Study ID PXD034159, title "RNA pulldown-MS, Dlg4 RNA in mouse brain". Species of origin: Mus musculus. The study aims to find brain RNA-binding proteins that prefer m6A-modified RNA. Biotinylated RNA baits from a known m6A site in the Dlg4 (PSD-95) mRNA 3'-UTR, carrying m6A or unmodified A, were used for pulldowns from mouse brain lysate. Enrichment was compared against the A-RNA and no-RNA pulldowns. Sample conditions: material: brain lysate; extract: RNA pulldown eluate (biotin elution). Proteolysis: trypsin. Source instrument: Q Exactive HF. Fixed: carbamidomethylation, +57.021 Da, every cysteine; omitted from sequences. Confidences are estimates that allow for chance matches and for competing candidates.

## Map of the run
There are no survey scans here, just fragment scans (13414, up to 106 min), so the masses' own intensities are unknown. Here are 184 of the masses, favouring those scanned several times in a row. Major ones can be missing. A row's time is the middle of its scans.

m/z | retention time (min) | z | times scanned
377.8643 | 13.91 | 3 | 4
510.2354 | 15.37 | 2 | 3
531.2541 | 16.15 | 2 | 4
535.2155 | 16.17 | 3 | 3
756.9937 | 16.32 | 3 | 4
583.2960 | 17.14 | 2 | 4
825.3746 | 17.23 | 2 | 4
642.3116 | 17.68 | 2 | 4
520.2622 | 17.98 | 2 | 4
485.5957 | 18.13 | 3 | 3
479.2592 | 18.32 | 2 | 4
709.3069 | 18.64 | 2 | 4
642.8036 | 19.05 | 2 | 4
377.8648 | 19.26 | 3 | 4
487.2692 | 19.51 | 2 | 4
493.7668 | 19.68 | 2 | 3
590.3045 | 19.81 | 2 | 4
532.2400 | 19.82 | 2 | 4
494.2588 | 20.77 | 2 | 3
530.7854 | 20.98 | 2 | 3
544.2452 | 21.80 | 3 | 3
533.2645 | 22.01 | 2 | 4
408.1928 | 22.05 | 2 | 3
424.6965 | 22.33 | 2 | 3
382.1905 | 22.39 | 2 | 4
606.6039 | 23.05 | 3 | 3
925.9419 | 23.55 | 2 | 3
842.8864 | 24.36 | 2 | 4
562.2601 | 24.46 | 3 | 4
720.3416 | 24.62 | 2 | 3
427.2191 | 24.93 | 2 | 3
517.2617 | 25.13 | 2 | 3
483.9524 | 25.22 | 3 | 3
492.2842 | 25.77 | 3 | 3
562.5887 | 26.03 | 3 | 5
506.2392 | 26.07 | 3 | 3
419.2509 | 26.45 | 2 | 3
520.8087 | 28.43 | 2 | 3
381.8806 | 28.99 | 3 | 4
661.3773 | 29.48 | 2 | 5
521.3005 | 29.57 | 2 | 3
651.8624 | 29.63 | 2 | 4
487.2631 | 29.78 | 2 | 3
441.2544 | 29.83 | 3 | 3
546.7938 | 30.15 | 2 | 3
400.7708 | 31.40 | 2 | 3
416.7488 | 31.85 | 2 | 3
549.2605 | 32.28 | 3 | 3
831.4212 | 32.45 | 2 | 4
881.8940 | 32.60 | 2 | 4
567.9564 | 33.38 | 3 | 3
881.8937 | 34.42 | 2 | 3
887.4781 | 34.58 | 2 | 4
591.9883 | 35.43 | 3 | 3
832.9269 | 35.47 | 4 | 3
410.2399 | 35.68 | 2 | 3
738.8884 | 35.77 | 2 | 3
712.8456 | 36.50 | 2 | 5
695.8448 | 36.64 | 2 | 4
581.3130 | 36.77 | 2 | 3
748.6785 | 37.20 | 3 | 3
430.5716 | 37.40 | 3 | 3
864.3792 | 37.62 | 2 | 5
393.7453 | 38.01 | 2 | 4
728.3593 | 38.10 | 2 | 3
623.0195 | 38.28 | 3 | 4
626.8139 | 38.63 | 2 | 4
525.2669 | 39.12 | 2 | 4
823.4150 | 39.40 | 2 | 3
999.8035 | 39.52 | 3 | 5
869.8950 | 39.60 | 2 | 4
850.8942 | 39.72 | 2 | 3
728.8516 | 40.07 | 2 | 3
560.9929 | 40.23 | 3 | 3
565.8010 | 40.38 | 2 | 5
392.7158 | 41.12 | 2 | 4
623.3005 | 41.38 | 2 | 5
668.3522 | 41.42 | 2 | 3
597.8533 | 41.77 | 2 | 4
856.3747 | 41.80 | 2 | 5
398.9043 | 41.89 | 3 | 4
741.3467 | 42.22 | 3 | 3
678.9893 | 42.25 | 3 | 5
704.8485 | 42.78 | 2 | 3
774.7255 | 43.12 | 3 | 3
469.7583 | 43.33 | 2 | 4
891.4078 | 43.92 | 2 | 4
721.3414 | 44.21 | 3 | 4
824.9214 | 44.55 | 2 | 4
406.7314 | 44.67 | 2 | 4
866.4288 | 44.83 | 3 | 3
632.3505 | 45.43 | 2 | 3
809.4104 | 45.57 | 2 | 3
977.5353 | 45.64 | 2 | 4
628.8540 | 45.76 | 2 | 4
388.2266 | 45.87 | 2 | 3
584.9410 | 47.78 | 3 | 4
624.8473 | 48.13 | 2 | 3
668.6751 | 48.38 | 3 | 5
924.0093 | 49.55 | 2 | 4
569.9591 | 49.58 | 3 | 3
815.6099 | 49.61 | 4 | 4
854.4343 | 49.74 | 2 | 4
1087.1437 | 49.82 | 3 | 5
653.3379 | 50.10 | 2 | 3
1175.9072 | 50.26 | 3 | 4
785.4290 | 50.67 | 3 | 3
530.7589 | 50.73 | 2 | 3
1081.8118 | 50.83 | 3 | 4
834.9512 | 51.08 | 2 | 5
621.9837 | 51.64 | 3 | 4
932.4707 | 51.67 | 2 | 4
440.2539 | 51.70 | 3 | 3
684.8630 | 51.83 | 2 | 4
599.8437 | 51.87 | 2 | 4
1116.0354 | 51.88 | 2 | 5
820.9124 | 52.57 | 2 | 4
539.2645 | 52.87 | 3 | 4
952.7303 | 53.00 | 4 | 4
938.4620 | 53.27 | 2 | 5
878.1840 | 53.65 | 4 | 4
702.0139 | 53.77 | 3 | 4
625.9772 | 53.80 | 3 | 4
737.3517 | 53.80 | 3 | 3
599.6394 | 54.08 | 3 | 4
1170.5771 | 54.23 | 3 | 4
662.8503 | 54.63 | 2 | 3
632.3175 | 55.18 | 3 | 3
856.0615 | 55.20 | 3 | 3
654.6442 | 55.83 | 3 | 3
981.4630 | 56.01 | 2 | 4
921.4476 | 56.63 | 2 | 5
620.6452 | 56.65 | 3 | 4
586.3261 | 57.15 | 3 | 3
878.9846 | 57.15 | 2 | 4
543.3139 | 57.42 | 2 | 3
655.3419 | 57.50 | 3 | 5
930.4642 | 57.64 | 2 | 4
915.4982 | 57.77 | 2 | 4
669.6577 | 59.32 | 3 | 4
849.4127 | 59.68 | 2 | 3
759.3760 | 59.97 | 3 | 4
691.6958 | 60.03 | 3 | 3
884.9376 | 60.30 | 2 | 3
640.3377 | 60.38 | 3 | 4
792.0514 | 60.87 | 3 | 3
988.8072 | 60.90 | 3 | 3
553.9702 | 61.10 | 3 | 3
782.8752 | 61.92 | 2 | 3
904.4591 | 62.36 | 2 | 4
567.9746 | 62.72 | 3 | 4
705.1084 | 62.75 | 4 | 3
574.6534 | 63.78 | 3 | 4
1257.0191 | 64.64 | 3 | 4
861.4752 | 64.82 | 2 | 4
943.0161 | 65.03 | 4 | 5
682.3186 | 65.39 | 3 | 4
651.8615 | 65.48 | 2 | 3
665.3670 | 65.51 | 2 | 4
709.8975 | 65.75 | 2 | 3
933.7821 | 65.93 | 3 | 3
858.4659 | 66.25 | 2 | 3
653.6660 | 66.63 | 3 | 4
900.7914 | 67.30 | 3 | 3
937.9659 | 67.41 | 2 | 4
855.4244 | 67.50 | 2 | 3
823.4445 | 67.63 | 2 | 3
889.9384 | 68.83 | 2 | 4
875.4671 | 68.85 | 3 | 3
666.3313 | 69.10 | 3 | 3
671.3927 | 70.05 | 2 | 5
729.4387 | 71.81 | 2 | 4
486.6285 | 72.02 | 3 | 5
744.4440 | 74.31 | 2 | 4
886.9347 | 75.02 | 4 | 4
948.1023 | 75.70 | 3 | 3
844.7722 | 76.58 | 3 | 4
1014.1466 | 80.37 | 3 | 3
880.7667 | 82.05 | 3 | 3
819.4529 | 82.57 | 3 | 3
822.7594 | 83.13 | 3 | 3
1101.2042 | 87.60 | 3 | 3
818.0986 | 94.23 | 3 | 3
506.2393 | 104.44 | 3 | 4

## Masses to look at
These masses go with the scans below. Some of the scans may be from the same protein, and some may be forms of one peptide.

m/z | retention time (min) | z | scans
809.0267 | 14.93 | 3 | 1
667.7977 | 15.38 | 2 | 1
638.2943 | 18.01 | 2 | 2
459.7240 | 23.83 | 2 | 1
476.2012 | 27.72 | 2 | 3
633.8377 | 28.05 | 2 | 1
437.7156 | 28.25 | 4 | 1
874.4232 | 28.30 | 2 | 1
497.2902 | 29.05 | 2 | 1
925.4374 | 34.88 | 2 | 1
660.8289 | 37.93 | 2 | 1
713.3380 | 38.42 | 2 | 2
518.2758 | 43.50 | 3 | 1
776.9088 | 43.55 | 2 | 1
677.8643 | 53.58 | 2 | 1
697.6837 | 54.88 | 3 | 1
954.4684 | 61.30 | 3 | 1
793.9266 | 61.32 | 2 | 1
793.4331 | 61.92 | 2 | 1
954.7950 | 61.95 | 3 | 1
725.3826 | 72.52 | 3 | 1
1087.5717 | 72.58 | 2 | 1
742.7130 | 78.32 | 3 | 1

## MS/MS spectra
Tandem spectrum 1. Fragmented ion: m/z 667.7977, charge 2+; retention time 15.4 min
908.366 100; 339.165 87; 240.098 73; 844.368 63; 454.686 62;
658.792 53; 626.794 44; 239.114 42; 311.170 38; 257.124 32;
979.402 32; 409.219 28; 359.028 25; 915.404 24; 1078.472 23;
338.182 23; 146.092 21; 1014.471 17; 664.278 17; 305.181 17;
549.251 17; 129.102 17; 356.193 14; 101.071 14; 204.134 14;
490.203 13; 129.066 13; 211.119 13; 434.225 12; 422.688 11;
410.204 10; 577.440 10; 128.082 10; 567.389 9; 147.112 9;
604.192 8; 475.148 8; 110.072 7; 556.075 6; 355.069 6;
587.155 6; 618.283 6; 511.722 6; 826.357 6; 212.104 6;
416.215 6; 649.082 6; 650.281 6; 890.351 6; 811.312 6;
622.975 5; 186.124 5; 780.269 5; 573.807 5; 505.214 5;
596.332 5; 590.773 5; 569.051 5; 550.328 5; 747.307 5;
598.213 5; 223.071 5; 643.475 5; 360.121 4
Peptide call: QQVAPM(ox)DDETGK - near certain, 99%
Source protein: Spectrin alpha chain, non-erythrocytic 1 (Sptan1, P16546)
Marked peaks: a1 (101.071), y1-H2O (129.102), y1 (147.112), y2-H2O (186.124), y2 (204.134), b2-H2O (239.114), b2-NH3 (240.098), b2 (257.124), y3 (305.181), b3-H2O (338.182), b3-NH3 (339.165), b3 (356.193), internal PM(ox)D (360.121), b4-H2O (409.219), b4-NH3 (410.204), y4-H2O (416.215), y8-CH4SO++ (422.688), y4 (434.225), y8++ (454.686), internal PM(ox)DD (475.148), y9++ (490.203), y5 (549.251), internal PM(ox)DDE (604.192), precursor-H2O++ (658.792), y6 (664.278), y7 (811.312), y8-CH4SO (844.368), y8-H2O (890.351), y8 (908.366), y9-CH4SO (915.404), y9 (979.402), y10-CH4SO (1014.471), y10 (1078.472)

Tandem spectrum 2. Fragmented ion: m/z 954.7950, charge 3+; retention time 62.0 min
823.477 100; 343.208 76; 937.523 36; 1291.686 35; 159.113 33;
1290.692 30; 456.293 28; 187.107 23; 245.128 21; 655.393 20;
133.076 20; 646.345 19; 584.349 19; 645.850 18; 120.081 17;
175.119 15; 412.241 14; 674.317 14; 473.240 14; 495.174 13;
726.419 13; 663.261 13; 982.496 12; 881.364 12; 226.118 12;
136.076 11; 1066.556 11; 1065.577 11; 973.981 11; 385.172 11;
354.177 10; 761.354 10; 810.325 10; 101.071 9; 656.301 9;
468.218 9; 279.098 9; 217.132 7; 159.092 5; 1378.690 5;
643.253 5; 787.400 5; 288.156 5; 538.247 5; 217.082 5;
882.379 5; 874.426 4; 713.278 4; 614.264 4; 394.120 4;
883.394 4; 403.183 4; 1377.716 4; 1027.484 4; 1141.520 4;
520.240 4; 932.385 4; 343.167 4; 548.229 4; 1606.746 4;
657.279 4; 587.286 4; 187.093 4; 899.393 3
Peptide call: SVTDYDFAPFLN(deam)NSPQQNPAAQLPAR - toss-up, 45%; alternatively SVTDYDFAPFLNN(deam)SPQQNPAAQLPAR - toss-up, 45%
Source protein: Unconventional myosin-VI (Myo6, Q64331)
Marked peaks for the leading candidate: imm(Q) (101.071), imm(F) (120.081), imm(Y) (136.076), a2 (159.113), y1 (175.119), b2 (187.107), internal TD (217.082), internal PF-CO (217.132), internal PQ (226.118), internal PF (245.128), internal DY (279.098), b3 (288.156), y3 (343.208), internal PQQ (354.177), b4-H2O (385.172), b4 (403.183), y8++ (412.241), y4 (456.293), internal PQQN (468.218), internal PFLN(deam) (473.240), internal TDYD (495.174), b5-H2O (548.229), y5 (584.349), internal PFLN(deam)N (587.286), y12++ (645.850), y6 (655.393), b6-H2O (663.261), internal PFLN(deam)NS (674.317), y7 (726.419), b7-H2O (810.325), y8 (823.477), b8-H2O (881.364), y9 (937.523), y18-NH3++ (973.981), y18++ (982.496), y10 (1065.577), y12 (1290.692), y12 isotope (1291.686), y13 (1377.716)

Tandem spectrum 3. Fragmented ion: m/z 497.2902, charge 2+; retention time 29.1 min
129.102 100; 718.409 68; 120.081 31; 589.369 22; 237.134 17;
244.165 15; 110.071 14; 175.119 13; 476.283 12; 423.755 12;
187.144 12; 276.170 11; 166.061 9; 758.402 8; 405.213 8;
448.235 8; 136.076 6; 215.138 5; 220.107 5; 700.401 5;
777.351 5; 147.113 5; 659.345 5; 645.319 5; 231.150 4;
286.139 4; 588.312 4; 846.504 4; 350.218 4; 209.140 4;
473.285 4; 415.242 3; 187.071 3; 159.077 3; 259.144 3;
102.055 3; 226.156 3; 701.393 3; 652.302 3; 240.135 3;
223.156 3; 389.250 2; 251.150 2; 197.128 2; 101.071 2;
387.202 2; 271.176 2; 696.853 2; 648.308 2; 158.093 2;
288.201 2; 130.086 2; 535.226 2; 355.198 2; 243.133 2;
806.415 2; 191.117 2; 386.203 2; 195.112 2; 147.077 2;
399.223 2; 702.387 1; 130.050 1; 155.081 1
Peptide call: FKELSTLR - near certain, 99%
Source protein: Spectrin alpha chain, non-erythrocytic 1 (Sptan1, P16546)
Marked peaks: imm(E) (102.055), imm(F) (120.081), y1-NH3 (158.093), y1 (175.119), internal TL-CO (187.144), internal TL-H2O (197.128), internal TL (215.138), internal EL (243.133), b2-NH3 (259.144), y2-NH3 (271.176), b2 (276.170), y2 (288.201), b3-H2O (387.202), y3 (389.250), b3 (405.213), y7-NH3++ (415.242), y7++ (423.755), y4 (476.283), y5 (589.369), y6-H2O (700.401), y6 (718.409), y7 (846.504)
Looks chimeric with: DAFADAVQR [z=2] - b2 (187.071), y4 (473.285), y5 (588.312), y6 (659.345), y7 (806.415)

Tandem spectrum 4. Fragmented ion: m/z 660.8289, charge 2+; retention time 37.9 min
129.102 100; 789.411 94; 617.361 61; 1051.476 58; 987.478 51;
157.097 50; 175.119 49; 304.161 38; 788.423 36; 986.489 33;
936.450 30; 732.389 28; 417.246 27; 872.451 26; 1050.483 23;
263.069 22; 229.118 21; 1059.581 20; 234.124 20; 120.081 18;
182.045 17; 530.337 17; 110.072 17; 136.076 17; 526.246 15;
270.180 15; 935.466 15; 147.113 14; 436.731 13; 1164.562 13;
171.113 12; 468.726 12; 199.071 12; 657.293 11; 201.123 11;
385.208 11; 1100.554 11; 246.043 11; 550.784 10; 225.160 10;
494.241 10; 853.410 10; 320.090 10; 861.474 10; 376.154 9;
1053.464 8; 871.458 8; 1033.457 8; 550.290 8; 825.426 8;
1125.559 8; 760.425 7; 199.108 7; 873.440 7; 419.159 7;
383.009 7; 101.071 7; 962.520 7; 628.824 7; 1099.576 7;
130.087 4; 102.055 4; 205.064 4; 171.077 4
Peptide call: GVIDM(ox)GN(deam)SLIER - near certain, 99%
Source protein: Spectrin alpha chain, non-erythrocytic 1 (Sptan1, P16546)
Marked peaks: imm(E) (102.055), a2 (129.102), b2 (157.097), y1 (175.119), internal SL (201.123), internal M(ox)G (205.064), internal ID (229.118), internal DM(ox) (263.069), b3 (270.180), y2 (304.161), internal DM(ox)G (320.090), internal IDM(ox) (376.154), b4 (385.208), y3 (417.246), y8-CH4SO++ (436.731), y8++ (468.726), y5 (617.361), precursor-CH4SO++ (628.824), y6 (732.389), y7 (789.411), y8-CH4SO (872.451), y8 (936.450), y9-CH4SO (987.478), y9-H2O (1033.457), y9 (1051.476), y10-CH4SO (1100.554), y10 (1164.562)

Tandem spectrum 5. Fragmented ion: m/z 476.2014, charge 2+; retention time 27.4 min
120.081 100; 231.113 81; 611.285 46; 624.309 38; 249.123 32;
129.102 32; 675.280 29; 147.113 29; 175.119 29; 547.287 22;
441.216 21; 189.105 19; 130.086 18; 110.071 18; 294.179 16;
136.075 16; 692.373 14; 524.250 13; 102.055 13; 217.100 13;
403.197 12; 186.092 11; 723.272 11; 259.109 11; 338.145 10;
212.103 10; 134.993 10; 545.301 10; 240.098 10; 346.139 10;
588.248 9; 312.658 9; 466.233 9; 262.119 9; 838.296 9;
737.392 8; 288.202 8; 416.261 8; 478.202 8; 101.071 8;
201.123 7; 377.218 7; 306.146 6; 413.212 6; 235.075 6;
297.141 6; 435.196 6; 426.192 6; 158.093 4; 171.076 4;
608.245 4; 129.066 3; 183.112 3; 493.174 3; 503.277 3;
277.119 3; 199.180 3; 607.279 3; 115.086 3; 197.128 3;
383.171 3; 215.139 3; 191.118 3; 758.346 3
Peptide call: EFSM(ox)M(ox)FK - near certain, 99%
Source protein: Spectrin alpha chain, non-erythrocytic 1 (Sptan1, P16546)
Marked peaks: a1 (102.055), imm(F) (120.081), y1-H2O (129.102), y1-NH3 (130.086), y1 (147.113), a2 (249.123), b2-H2O (259.109), b2 (277.119), y2 (294.179), y5-CH4SO++ (306.146), y5++ (338.145), b3-H2O (346.139), y3-CH4SO (377.218), y3 (441.216), b4-H2O (493.174), y4-CH4SO (524.250), y4 (588.248), y5-CH4SO (611.285), y5 (675.280)

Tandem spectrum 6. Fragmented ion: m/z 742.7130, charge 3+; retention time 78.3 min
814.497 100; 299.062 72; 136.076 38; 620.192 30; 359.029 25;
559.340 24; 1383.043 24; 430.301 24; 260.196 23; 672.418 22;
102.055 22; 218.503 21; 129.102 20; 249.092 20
Peptide call: M(ox)TLVASEDYGDTLAAIQ(deam)GLLK - very likely, 90%
Source protein: Spectrin alpha chain, non-erythrocytic 1 (Sptan1, P16546)
Marked peaks: imm(E) (102.055), y1-H2O (129.102), imm(Y) (136.076), b2 (249.092), y2 (260.196), y4 (430.301), y5 (559.340), y6 (672.418), y8 (814.497)

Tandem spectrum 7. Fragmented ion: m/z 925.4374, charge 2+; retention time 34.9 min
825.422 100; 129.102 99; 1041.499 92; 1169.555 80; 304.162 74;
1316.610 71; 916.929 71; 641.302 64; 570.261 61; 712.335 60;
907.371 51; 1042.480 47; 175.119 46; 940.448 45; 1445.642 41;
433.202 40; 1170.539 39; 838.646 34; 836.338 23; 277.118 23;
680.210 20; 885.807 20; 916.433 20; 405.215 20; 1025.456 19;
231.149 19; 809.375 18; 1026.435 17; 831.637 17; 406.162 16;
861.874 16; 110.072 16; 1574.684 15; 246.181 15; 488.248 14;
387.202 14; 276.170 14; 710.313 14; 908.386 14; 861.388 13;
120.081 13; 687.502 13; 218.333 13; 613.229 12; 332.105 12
Peptide call: KFEEFQTDLAAHEER - near certain, 99%
Source protein: Spectrin alpha chain, non-erythrocytic 1 (Sptan1, P16546)
Marked peaks: imm(H) (110.072), imm(F) (120.081), y1 (175.119), b2 (276.170), internal FE (277.118), y2 (304.162), b3-H2O (387.202), b3 (405.215), internal FEE (406.162), y3 (433.202), y4 (570.261), y5 (641.302), y6 (712.335), b6 (809.375), y7 (825.422), y14++ (861.388), precursor-H2O++ (916.433), precursor-NH3++ (916.929), y8 (940.448), b8 (1025.456), y9 (1041.499), y10 (1169.555), y11 (1316.610), y12 (1445.642), y13 (1574.684)

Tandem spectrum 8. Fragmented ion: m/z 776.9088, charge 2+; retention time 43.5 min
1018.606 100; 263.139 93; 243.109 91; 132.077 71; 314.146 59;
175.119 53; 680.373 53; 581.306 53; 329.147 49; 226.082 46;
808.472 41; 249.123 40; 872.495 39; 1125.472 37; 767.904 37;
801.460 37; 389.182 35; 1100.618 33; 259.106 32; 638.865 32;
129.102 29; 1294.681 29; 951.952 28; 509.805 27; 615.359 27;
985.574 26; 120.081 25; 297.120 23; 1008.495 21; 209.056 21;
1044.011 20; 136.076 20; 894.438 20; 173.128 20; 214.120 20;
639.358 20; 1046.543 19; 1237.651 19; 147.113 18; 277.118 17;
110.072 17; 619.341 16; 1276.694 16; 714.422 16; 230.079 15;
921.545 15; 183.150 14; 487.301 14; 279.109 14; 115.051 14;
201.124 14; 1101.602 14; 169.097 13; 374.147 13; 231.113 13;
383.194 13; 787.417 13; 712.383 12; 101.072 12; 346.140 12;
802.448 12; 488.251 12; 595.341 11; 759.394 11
Peptide call: EFSGNPIKVSFATR - near certain, 99%
Source protein: RNA-binding protein FUS (Fus, P56959)
Marked peaks: imm(F) (120.081), y1 (175.119), a2 (249.123), b2-H2O (259.106), b2 (277.118), b3-H2O (346.140), y9++ (509.805), y5 (581.306), y11++ (595.341), y12++ (638.865), y6 (680.373), y13++ (712.383), precursor-H2O++ (767.904), y7 (808.472), y8 (921.545), y9 (1018.606), y12 (1276.694)

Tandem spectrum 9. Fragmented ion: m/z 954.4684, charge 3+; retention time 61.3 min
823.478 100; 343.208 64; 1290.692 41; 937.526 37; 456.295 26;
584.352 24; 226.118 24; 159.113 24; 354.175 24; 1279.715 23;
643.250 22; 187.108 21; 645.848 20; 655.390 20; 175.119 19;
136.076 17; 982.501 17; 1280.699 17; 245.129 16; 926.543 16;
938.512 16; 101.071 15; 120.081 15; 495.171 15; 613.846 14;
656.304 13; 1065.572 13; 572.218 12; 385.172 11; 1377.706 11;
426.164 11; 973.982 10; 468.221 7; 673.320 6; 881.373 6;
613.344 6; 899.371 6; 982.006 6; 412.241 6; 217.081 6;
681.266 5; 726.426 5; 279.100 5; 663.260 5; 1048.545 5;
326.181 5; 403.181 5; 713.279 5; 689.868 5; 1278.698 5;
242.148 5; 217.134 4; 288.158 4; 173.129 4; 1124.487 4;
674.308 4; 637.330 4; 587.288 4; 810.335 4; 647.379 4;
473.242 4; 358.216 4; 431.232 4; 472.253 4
Peptide call: SVTDYDFAPFLNNSPQQNPAAQLPAR - near certain, 99%
Source protein: Unconventional myosin-VI (Myo6, Q64331)
Marked peaks: imm(Q) (101.071), imm(F) (120.081), imm(Y) (136.076), a2 (159.113), y1 (175.119), b2 (187.108), internal TD (217.081), internal PF-CO (217.134), internal PQ (226.118), internal QL (242.148), internal PF (245.129), internal DY (279.100), b3 (288.158), y3-NH3 (326.181), y3 (343.208), internal PQQ (354.175), b4-H2O (385.172), b4 (403.181), y8++ (412.241), internal YDF (426.164), y4 (456.295), internal PQQN (468.221), internal PFLN (472.253), internal TDYD (495.171), y5 (584.352), y12-NH3++ (637.330), y12++ (645.848), y6 (655.390), b6-H2O (663.260), b6 (681.266), y7 (726.426), b7-H2O (810.335), y8 (823.478), b8-H2O (881.373), b8 (899.371), y9 (937.526), y18++ (982.006), y10-NH3 (1048.545), y10 (1065.572), y12 (1290.692), y13 (1377.706)

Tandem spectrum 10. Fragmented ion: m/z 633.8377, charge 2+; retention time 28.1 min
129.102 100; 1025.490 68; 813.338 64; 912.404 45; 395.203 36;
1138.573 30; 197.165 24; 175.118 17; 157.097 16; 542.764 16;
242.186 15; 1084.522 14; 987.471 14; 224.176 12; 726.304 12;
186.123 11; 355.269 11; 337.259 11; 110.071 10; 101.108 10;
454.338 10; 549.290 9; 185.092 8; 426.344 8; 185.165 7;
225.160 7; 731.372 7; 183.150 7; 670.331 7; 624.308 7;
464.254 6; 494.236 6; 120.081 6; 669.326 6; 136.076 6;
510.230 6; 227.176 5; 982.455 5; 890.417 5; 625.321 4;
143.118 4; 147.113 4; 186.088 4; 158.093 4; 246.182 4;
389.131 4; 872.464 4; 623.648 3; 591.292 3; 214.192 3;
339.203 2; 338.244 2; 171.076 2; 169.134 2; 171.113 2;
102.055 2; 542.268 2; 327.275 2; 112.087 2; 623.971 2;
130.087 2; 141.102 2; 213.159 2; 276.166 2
Peptide call: KLLVSSEDYGR - near certain, 99%
Source protein: Spectrin alpha chain, non-erythrocytic 1 (Sptan1, P16546)
Marked peaks: a1 (101.108), imm(E) (102.055), imm(R-NH3) (112.087), imm(Y) (136.076), y1-NH3 (158.093), y1 (175.118), internal LV-CO (185.165), internal LV (213.159), a2 (214.192), b2-H2O (224.176), b2-NH3 (225.160), internal LL (227.176), b2 (242.186), a3 (327.275), b3-H2O (337.259), b3-NH3 (338.244), b3 (355.269), y3 (395.203), a4 (426.344), b4 (454.338), y4 (510.230), precursor-NH3++ (625.321), y6 (726.304), y7 (813.338), b8 (872.464), y8 (912.404), y9 (1025.490), y10 (1138.573)

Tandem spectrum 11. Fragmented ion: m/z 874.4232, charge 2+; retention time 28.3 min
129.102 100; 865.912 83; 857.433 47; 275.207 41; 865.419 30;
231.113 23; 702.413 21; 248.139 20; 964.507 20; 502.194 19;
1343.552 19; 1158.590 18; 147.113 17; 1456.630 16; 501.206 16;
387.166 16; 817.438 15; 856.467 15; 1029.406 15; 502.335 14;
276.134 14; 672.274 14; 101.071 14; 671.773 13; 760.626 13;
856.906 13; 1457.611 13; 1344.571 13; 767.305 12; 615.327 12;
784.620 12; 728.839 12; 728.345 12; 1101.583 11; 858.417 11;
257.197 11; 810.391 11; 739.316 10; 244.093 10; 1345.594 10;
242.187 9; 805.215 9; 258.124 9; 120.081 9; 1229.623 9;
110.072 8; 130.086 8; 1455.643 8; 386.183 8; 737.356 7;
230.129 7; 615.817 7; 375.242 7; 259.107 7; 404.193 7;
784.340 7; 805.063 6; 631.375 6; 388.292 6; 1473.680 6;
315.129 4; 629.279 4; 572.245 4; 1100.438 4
Peptide call: QFQDAGHFDAENIKK - near certain, 99%
Source protein: Spectrin alpha chain, non-erythrocytic 1 (Sptan1, P16546)
Marked peaks: a1 (101.071), imm(H) (110.072), imm(F) (120.081), y1-H2O (129.102), y1-NH3 (130.086), y1 (147.113), internal IK (242.187), internal QD (244.093), a2 (248.139), y2-H2O (257.197), b2-H2O (258.124), b2-NH3 (259.107), y2 (275.207), b2 (276.134), internal QDA (315.129), b3-H2O (386.183), b3-NH3 (387.166), y3 (388.292), b3 (404.193), b4-H2O (501.206), b4-NH3 (502.194), y4 (502.335), b5-H2O (572.245), y5 (631.375), b12-H2O++ (671.773), b12-H2O++ isotope (672.274), y6 (702.413), y13-NH3++ (728.345), b7-NH3 (767.305), b7 (784.340), y14++ (810.391), y7 (817.438), precursor-H2O++ (865.419), precursor-NH3++ (865.912), y8 (964.507), b9-NH3 (1029.406), b10-NH3 (1100.438), y10 (1158.590), y11 (1229.623)

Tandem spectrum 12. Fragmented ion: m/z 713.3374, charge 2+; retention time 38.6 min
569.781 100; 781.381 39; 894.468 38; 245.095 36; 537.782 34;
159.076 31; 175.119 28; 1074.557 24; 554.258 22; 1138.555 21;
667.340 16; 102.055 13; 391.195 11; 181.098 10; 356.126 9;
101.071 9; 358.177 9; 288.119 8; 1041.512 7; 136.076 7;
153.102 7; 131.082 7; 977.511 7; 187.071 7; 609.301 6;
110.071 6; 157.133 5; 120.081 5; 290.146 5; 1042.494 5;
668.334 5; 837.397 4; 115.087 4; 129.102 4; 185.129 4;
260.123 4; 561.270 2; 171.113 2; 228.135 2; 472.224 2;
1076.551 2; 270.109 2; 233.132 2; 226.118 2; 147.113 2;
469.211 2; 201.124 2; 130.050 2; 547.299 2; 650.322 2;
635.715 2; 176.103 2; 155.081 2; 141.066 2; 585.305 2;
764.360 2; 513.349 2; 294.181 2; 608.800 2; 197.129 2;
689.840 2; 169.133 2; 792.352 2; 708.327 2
Peptide call: TGQ(deam)PM(ox)INLYTDR - near certain, 99%
Source protein: RNA-binding protein FUS (Fus, P56959)
Marked peaks: a2 (131.082), imm(Y) (136.076), b2-H2O (141.066), b2 (159.076), y1 (175.119), internal GQ(deam) (187.071), internal IN (228.135), internal PM(ox) (245.095), a3 (260.123), b3-H2O (270.109), b3 (288.119), y2 (290.146), internal PM(ox)I (358.177), y3 (391.195), internal PM(ox)IN (472.224), y9-CH4SO++ (537.782), y4 (554.258), y9-NH3++ (561.270), y9++ (569.781), internal PM(ox)INL (585.305), y5 (667.340), y6-NH3 (764.360), y6 (781.381), y7 (894.468), y8-CH4SO (977.511), y8 (1041.512), y9-CH4SO (1074.557), y9 (1138.555)

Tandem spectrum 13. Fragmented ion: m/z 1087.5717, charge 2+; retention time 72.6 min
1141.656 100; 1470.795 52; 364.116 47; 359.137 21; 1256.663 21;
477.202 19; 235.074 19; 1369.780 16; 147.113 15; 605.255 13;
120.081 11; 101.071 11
Peptide call: M(ox)SELQVTLDPVQLESSLLR - very likely, 90%
Source protein: Microtubule-actin cross-linking factor 1, isoforms 1/2/3/4 (Macf1, Q9QXZ0)
Marked peaks: imm(Q) (101.071), b2 (235.074), b3 (364.116), b4 (477.202), b5 (605.255), y10 (1141.656), y11 (1256.663), y12 (1369.780), y13 (1470.795)

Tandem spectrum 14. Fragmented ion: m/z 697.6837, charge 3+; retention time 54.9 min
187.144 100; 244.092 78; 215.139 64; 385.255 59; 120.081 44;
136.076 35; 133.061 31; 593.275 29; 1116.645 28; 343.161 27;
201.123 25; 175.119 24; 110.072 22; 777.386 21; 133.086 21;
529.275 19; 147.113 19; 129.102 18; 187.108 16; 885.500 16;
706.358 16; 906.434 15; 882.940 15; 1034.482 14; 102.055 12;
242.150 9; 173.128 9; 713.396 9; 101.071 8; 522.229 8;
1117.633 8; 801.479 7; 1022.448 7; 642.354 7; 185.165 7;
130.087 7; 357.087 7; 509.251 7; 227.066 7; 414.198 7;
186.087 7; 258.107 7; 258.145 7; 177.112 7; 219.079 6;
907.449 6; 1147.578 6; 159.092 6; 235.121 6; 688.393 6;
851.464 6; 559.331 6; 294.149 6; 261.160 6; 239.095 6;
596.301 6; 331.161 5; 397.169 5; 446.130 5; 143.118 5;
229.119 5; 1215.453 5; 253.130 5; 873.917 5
Peptide call: DQVASLSSGVIQEALANNM(ox)K - near certain, 99%
Source protein: Microtubule-actin cross-linking factor 1, isoforms 1/2/3/4 (Macf1, Q9QXZ0)
Marked peaks: imm(Q) (101.071), imm(E) (102.055), y1-H2O (129.102), y1-NH3 (130.087), y1 (147.113), b2-NH3 (227.066), b2 (244.092), internal VAS (258.145), y2 (294.149), internal SSGV (331.161), b3 (343.161), b4-NH3 (397.169), b4 (414.198), y4 (522.229), y5-CH4SO (529.275), y5 (593.275), b6-H2O (596.301), y6-CH4SO (642.354), y6 (706.358), y7-CH4SO (713.396), y7 (777.386), y8 (906.434), y9 (1034.482), y10 (1147.578)

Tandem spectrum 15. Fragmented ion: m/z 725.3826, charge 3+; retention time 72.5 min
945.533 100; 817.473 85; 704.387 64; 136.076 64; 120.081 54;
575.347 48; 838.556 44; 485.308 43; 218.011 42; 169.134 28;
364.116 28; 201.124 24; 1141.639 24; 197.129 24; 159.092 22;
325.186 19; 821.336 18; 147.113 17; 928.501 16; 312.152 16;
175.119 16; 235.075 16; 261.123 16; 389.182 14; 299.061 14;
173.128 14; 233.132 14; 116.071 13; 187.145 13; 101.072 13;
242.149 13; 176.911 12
The same neutral mass as scan 13, in a different charge state and at about the same time. The peaks in common include that scan's b2, b3 and y10.
Peptide call: M(ox)SELQVTLDPVQLESSLLR - very likely, 90%
Source protein: Microtubule-actin cross-linking factor 1, isoforms 1/2/3/4 (Macf1, Q9QXZ0)
Marked peaks: imm(Q) (101.072), internal PV-CO (169.134), internal VT-CO (173.128), y1 (175.119), internal PV (197.129), internal VT (201.124), b2 (235.075), internal LQ (242.149), internal DPV (312.152), internal PVQ (325.186), b3 (364.116), y5 (575.347), y6 (704.387), y7 (817.473), y8-NH3 (928.501), y8 (945.533), y10 (1141.639)

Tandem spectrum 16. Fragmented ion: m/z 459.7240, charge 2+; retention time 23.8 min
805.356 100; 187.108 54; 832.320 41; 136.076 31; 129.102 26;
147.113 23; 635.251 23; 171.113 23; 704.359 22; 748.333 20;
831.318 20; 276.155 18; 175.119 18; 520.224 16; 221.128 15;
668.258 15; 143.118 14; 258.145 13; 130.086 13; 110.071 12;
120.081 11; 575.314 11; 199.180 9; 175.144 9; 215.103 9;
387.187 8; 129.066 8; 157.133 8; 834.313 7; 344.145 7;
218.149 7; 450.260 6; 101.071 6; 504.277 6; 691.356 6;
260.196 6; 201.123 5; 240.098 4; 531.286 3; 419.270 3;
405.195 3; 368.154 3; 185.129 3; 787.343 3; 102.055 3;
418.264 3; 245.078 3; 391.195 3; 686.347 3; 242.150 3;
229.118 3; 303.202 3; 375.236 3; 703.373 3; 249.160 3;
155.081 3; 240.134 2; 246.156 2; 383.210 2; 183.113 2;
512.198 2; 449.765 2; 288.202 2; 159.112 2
Peptide call: IGLDDEEK - near certain, 99%
Source protein: Unconventional myosin-VI (Myo6, Q64331)
Marked peaks: imm(E) (102.055), y1-H2O (129.102), y1-NH3 (130.086), a2 (143.118), y1 (147.113), b2 (171.113), y2-H2O (258.145), y2 (276.155), internal LDD (344.145), y3-H2O (387.187), y3 (405.195), y4 (520.224), y5 (635.251), y6 (748.333), y7-H2O (787.343), y7 (805.356)

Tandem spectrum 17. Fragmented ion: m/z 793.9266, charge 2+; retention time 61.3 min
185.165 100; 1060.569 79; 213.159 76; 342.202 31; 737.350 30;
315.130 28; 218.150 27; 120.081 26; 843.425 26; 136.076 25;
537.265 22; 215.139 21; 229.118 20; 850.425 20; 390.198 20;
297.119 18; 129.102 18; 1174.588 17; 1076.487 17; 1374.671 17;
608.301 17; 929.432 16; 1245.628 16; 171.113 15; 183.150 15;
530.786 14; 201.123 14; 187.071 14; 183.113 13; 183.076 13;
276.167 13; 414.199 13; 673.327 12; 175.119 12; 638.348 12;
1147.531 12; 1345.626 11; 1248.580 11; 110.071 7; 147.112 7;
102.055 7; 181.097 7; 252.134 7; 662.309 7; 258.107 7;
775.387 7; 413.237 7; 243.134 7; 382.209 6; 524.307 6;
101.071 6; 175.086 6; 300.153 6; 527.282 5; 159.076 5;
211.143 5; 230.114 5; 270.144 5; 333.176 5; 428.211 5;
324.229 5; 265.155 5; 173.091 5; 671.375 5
Peptide call: IVEANPLLEAFGN(deam)AK - near certain, 99%
Source protein: Unconventional myosin-VI (Myo6, Q64331)
Marked peaks: imm(E) (102.055), imm(F) (120.081), y1-H2O (129.102), y1 (147.112), internal N(deam)A-CO (159.076), internal PL-CO (183.150), a2 (185.165), internal N(deam)A (187.071), y2-NH3 (201.123), internal PL (211.143), b2 (213.159), internal LE-CO (215.139), y2 (218.150), internal VE (229.118), internal LE (243.134), internal EAN-H2O (297.119), internal VEA (300.153), internal EAN (315.130), internal PLL (324.229), y3 (333.176), b3 (342.202), y4 (390.198), b4 (413.237), internal VEAN (414.199), internal PLLEA (524.307), b5 (527.282), y10++ (530.786), y5 (537.265), y6 (608.301), internal PLLEAF (671.375), y7 (737.350), y8 (850.425), y10 (1060.569), y11 (1174.588), y12 (1245.628), y13 (1374.671)

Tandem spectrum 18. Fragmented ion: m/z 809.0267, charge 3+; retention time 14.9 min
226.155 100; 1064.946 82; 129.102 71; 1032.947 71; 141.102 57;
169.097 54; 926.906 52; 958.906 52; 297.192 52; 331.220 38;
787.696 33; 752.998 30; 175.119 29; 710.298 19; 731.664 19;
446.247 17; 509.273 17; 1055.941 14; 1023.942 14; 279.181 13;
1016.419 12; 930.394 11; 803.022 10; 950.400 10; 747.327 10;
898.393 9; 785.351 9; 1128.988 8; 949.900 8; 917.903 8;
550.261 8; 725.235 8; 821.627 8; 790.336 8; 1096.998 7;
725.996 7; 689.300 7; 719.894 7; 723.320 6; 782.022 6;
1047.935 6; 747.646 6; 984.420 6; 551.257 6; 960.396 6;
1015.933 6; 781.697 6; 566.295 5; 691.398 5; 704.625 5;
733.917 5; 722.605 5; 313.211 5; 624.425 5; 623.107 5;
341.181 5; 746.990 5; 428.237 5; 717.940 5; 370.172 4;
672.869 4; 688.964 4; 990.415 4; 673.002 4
Peptide call: APKPDGPGGGPGGSHM(ox)GGNYGDDRR - very likely, 90%
Source protein: RNA-binding protein FUS (Fus, P56959)
Marked peaks: a2 (141.102), b2 (169.097), y1 (175.119), internal PK (226.155), b3-H2O (279.181), b3 (297.192), y2-H2O (313.211), y2 (331.220), internal KPD (341.181), y3-H2O (428.237), y3 (446.247), b5 (509.273), b6 (566.295), y13-H2O++ (710.298), y23+++ (752.998), y24+++ (785.351), precursor-CH4SO+++ (787.696), precursor-H2O+++ (803.022), y19-CH4SO++ (898.393), y20-CH4SO++ (926.906), y19++ (930.394), y20-H2O++ (949.900), y20-NH3++ (950.400), y20++ (958.906), y21-CH4SO++ (984.420), b22++ (990.415), y21++ (1016.419), y22-CH4SO++ (1032.947), b23++ (1047.935), y22-H2O++ (1055.941), y22++ (1064.946), y23-CH4SO++ (1096.998), y23++ (1128.988)

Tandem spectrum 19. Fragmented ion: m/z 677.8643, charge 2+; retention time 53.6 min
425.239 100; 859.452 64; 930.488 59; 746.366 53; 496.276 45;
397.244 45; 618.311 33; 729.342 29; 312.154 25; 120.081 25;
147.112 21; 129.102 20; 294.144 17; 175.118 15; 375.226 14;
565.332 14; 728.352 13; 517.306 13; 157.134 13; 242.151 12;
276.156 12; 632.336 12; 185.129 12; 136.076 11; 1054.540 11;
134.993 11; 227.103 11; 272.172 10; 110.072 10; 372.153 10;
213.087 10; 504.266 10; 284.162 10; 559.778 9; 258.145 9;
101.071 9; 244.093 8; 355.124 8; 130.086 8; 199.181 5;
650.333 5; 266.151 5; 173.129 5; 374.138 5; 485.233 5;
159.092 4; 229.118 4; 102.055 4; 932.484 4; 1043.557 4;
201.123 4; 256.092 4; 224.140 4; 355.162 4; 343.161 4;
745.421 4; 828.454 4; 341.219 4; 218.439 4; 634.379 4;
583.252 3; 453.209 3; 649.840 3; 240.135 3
Peptide call: (pyro)-QSILAIQNEVEK - near certain, 99%
Source protein: Alpha-actinin-2 (Actn2, Q9JI91)
Marked peaks: imm(Q) (101.071), imm(E) (102.055), y1-H2O (129.102), y1-NH3 (130.086), y1 (147.112), internal LA-CO (157.134), internal SI-CO (173.129), internal LA (185.129), internal SI (201.123), internal EV (229.118), internal IQ (242.151), internal NE (244.093), y2-H2O (258.145), y2 (276.156), a3 (284.162), b3-H2O (294.144), b3 (312.154), internal NEV (343.161), internal QNE (372.153), y3 (375.226), a4 (397.244), b4 (425.239), internal IQNE (485.233), b5 (496.276), y4 (504.266), y5 (618.311), y6-H2O (728.352), y6-NH3 (729.342), y6 (746.366), y7 (859.452), y8 (930.488)

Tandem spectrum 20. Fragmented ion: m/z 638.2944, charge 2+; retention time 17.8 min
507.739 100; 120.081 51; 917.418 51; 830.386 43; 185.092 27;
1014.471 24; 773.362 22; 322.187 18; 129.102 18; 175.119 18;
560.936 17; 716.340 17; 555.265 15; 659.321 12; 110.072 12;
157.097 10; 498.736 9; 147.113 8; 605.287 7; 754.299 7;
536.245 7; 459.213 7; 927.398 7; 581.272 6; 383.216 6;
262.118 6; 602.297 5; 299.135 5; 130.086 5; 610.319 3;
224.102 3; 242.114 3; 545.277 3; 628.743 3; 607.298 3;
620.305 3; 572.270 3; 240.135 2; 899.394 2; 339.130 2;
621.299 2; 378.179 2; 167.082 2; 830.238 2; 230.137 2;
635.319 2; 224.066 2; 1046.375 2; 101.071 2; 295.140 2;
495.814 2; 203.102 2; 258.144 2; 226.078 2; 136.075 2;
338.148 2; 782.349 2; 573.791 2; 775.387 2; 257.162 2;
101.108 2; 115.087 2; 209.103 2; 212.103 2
Peptide call: GGFPSGGGGGGGQQR - near certain, 99%
Source protein: RNA-binding protein FUS (Fus, P56959)
Marked peaks: imm(Q) (101.071), imm(F) (120.081), internal PS-CO (157.097), internal PS-H2O (167.082), y1 (175.119), internal PS (185.092), internal PSG-H2O (224.102), internal PSG (242.114), b3 (262.118), internal PSGG (299.135), y11++ (459.213), y12-H2O++ (498.736), y12++ (507.739), y5 (545.277), y13-H2O++ (572.270), y13++ (581.272), y6 (602.297), y7 (659.321), y8 (716.340), y9 (773.362), y10 (830.386), y11 (917.418), y12 (1014.471)

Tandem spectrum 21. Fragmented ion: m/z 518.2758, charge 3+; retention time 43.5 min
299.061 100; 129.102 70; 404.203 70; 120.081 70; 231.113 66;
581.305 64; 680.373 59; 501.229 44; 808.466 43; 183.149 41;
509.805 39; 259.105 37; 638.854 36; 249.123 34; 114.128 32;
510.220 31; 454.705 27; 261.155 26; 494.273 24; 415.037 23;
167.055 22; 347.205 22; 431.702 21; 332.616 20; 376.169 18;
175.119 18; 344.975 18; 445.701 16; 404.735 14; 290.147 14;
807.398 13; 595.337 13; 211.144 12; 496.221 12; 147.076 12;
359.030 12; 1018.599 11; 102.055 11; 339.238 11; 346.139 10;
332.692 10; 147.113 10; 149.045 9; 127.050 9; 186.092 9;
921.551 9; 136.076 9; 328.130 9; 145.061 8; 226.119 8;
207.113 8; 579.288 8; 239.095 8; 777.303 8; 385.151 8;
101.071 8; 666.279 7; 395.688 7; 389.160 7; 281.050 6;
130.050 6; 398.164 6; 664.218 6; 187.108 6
Same neutral mass as scan 8, at another charge and at about the same time. Shared peaks include scan 8's y5, y6, y7, y8, y9, y9++, y11++ and y12++.
Peptide call: EFSGNPIKVSFATR - near certain, 99%
Source protein: RNA-binding protein FUS (Fus, P56959)
Marked peaks: a1 (102.055), imm(F) (120.081), y1 (175.119), a2 (249.123), b2-H2O (259.105), internal PIK (339.238), b3-H2O (346.139), y3 (347.205), y7++ (404.735), y4 (494.273), y9++ (509.805), y5 (581.305), y11++ (595.337), y12++ (638.854), y6 (680.373), y7 (808.466), y8 (921.551), y9 (1018.599)

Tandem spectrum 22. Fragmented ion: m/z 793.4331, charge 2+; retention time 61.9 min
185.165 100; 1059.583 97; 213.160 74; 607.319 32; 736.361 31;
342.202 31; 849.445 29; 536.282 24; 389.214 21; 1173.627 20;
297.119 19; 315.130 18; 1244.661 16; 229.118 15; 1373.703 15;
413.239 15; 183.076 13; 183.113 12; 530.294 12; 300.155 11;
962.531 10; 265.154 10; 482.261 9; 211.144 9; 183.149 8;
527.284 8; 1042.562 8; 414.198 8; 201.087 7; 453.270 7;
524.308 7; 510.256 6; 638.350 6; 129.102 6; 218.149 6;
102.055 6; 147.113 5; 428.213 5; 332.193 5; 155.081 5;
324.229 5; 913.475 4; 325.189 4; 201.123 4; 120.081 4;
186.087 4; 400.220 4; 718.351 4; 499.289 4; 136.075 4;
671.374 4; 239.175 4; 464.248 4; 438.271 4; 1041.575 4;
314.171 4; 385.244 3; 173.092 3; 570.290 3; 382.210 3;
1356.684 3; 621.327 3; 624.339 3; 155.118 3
Compared with scan 17, the neutral mass is about 0.99 Da lighter. Shared peaks include that scan's b2, b3, b4, b5, y1 and y2. Shifted by that mass: scan 17's y3 to 332.193, y4 to 389.214, y5 to 536.282, y6 to 607.319, y7 to 736.361.
Peptide call: IVEANPLLEAFGNAK - near certain, 99%
Source protein: Unconventional myosin-VI (Myo6, Q64331)
Marked peaks: imm(E) (102.055), imm(F) (120.081), y1-H2O (129.102), y1 (147.113), internal EA-CO (173.092), internal EA-H2O (183.076), internal PL-CO (183.149), a2 (185.165), internal AN (186.087), internal EA (201.087), y2-NH3 (201.123), internal PL (211.144), b2 (213.160), y2 (218.149), internal VE (229.118), internal EAN-H2O (297.119), internal VEA (300.155), internal LEA (314.171), internal EAN (315.130), internal PLL (324.229), internal NPL (325.189), y3 (332.193), b3 (342.202), a4 (385.244), y4 (389.214), b4 (413.239), internal VEAN (414.198), internal NPLL (438.271), internal PLLE (453.270), a5 (499.289), b5-NH3 (510.256), internal PLLEA (524.308), b5 (527.284), y10++ (530.294), y5 (536.282), y6 (607.319), b6 (624.339), internal PLLEAF (671.374), y7-H2O (718.351), y7 (736.361), y8 (849.445), y9 (962.531), y10-H2O (1041.575), y10-NH3 (1042.562), y10 (1059.583), y11 (1173.627), y12 (1244.661), y13-NH3 (1356.684), y13 (1373.703)

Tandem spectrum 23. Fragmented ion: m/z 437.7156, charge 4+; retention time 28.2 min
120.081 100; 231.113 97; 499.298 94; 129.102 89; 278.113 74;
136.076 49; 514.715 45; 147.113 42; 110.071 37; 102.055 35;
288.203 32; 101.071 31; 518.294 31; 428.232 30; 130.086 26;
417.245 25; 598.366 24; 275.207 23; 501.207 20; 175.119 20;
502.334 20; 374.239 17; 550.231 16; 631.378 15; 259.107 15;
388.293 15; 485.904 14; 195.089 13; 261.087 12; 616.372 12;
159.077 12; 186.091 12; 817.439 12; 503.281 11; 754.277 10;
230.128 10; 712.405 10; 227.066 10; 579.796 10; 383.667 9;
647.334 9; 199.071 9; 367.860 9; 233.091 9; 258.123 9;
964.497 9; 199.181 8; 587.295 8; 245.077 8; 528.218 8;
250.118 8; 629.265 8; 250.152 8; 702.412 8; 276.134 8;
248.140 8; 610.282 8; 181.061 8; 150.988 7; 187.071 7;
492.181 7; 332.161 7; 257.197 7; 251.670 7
Same neutral mass as scan 11, at another charge and at about the same time. Recurring here: scan 11's y1, y2, y3, y4, y5, y6, y7 and y8.
Peptide call: QFQDAGHFDAENIKK - near certain, 99%
Source protein: Spectrin alpha chain, non-erythrocytic 1 (Sptan1, P16546)
Marked peaks: a1 (101.071), imm(E) (102.055), imm(H) (110.071), imm(F) (120.081), y1-H2O (129.102), y1-NH3 (130.086), y1 (147.113), a2 (248.140), y4++ (251.670), y2-H2O (257.197), b2-H2O (258.123), b2-NH3 (259.107), y2 (275.207), b2 (276.134), y9+++ (367.860), b7-H2O++ (383.667), y3 (388.293), b4-H2O (501.207), y4 (502.334), b9-H2O++ (514.715), b10-H2O++ (550.231), y10++ (579.796), b6-H2O (629.265), y5 (631.378), y6 (702.412), y7 (817.439), y8 (964.497)

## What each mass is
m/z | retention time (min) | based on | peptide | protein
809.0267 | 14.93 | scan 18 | APKPDGPGGGPGGSHM(ox)GGNYGDDRR | Fus
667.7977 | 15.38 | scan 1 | QQVAPM(ox)DDETGK | Sptan1
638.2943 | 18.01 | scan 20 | GGFPSGGGGGGGQQR | Fus
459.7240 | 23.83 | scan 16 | IGLDDEEK | Myo6
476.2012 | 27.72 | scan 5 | EFSM(ox)M(ox)FK | Sptan1
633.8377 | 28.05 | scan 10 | KLLVSSEDYGR | Sptan1
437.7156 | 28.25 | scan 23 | QFQDAGHFDAENIKK | Sptan1
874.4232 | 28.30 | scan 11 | QFQDAGHFDAENIKK | Sptan1
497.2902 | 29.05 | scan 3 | FKELSTLR | Sptan1
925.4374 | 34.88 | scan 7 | KFEEFQTDLAAHEER | Sptan1
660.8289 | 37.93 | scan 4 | GVIDM(ox)GN(deam)SLIER | Sptan1
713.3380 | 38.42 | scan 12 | TGQ(deam)PM(ox)INLYTDR | Fus
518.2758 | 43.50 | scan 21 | EFSGNPIKVSFATR | Fus
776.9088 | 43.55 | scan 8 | EFSGNPIKVSFATR | Fus
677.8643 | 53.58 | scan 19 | (pyro)-QSILAIQNEVEK | Actn2
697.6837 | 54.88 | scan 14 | DQVASLSSGVIQEALANNM(ox)K | Macf1
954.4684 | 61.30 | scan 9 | SVTDYDFAPFLNNSPQQNPAAQLPAR | Myo6
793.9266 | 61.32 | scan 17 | IVEANPLLEAFGN(deam)AK | Myo6
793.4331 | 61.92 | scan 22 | IVEANPLLEAFGNAK | Myo6
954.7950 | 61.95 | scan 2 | SVTDYDFAPFLN(deam)NSPQQNPAAQLPAR (site uncertain) | Myo6
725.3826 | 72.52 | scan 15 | M(ox)SELQVTLDPVQLESSLLR | Macf1
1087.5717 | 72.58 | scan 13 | M(ox)SELQVTLDPVQLESSLLR | Macf1
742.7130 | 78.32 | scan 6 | M(ox)TLVASEDYGDTLAAIQ(deam)GLLK | Sptan1

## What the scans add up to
- Scans 1, 3, 4, 5, 6, 7, 10, 11 and 23: 8 peptides of Spectrin alpha chain, non-erythrocytic 1 (Sptan1, P16546). These scans cover residues 29-36, 190-204, 743-757, 958-969, 1608-1619, 1784-1794, 1890-1910 and 2327-2333 of its 2472 residues.
- Scans 2, 9, 16, 17 and 22: 3 peptides of Unconventional myosin-VI (Myo6, Q64331). These scans cover residues 182-196, 327-334 and 1110-1135 of its 1262 residues.
- Scans 8, 12, 18, 20 and 21: 4 peptides of RNA-binding protein FUS (Fus, P56959). These scans cover residues 310-321, 351-364, 401-415 and 442-466 of its 518 residues.
- Scans 13, 14 and 15: 2 peptides of Microtubule-actin cross-linking factor 1, isoforms 1/2/3/4 (Macf1, Q9QXZ0). These scans cover residues 4100-4119 and 4890-4908 of its 7354 residues.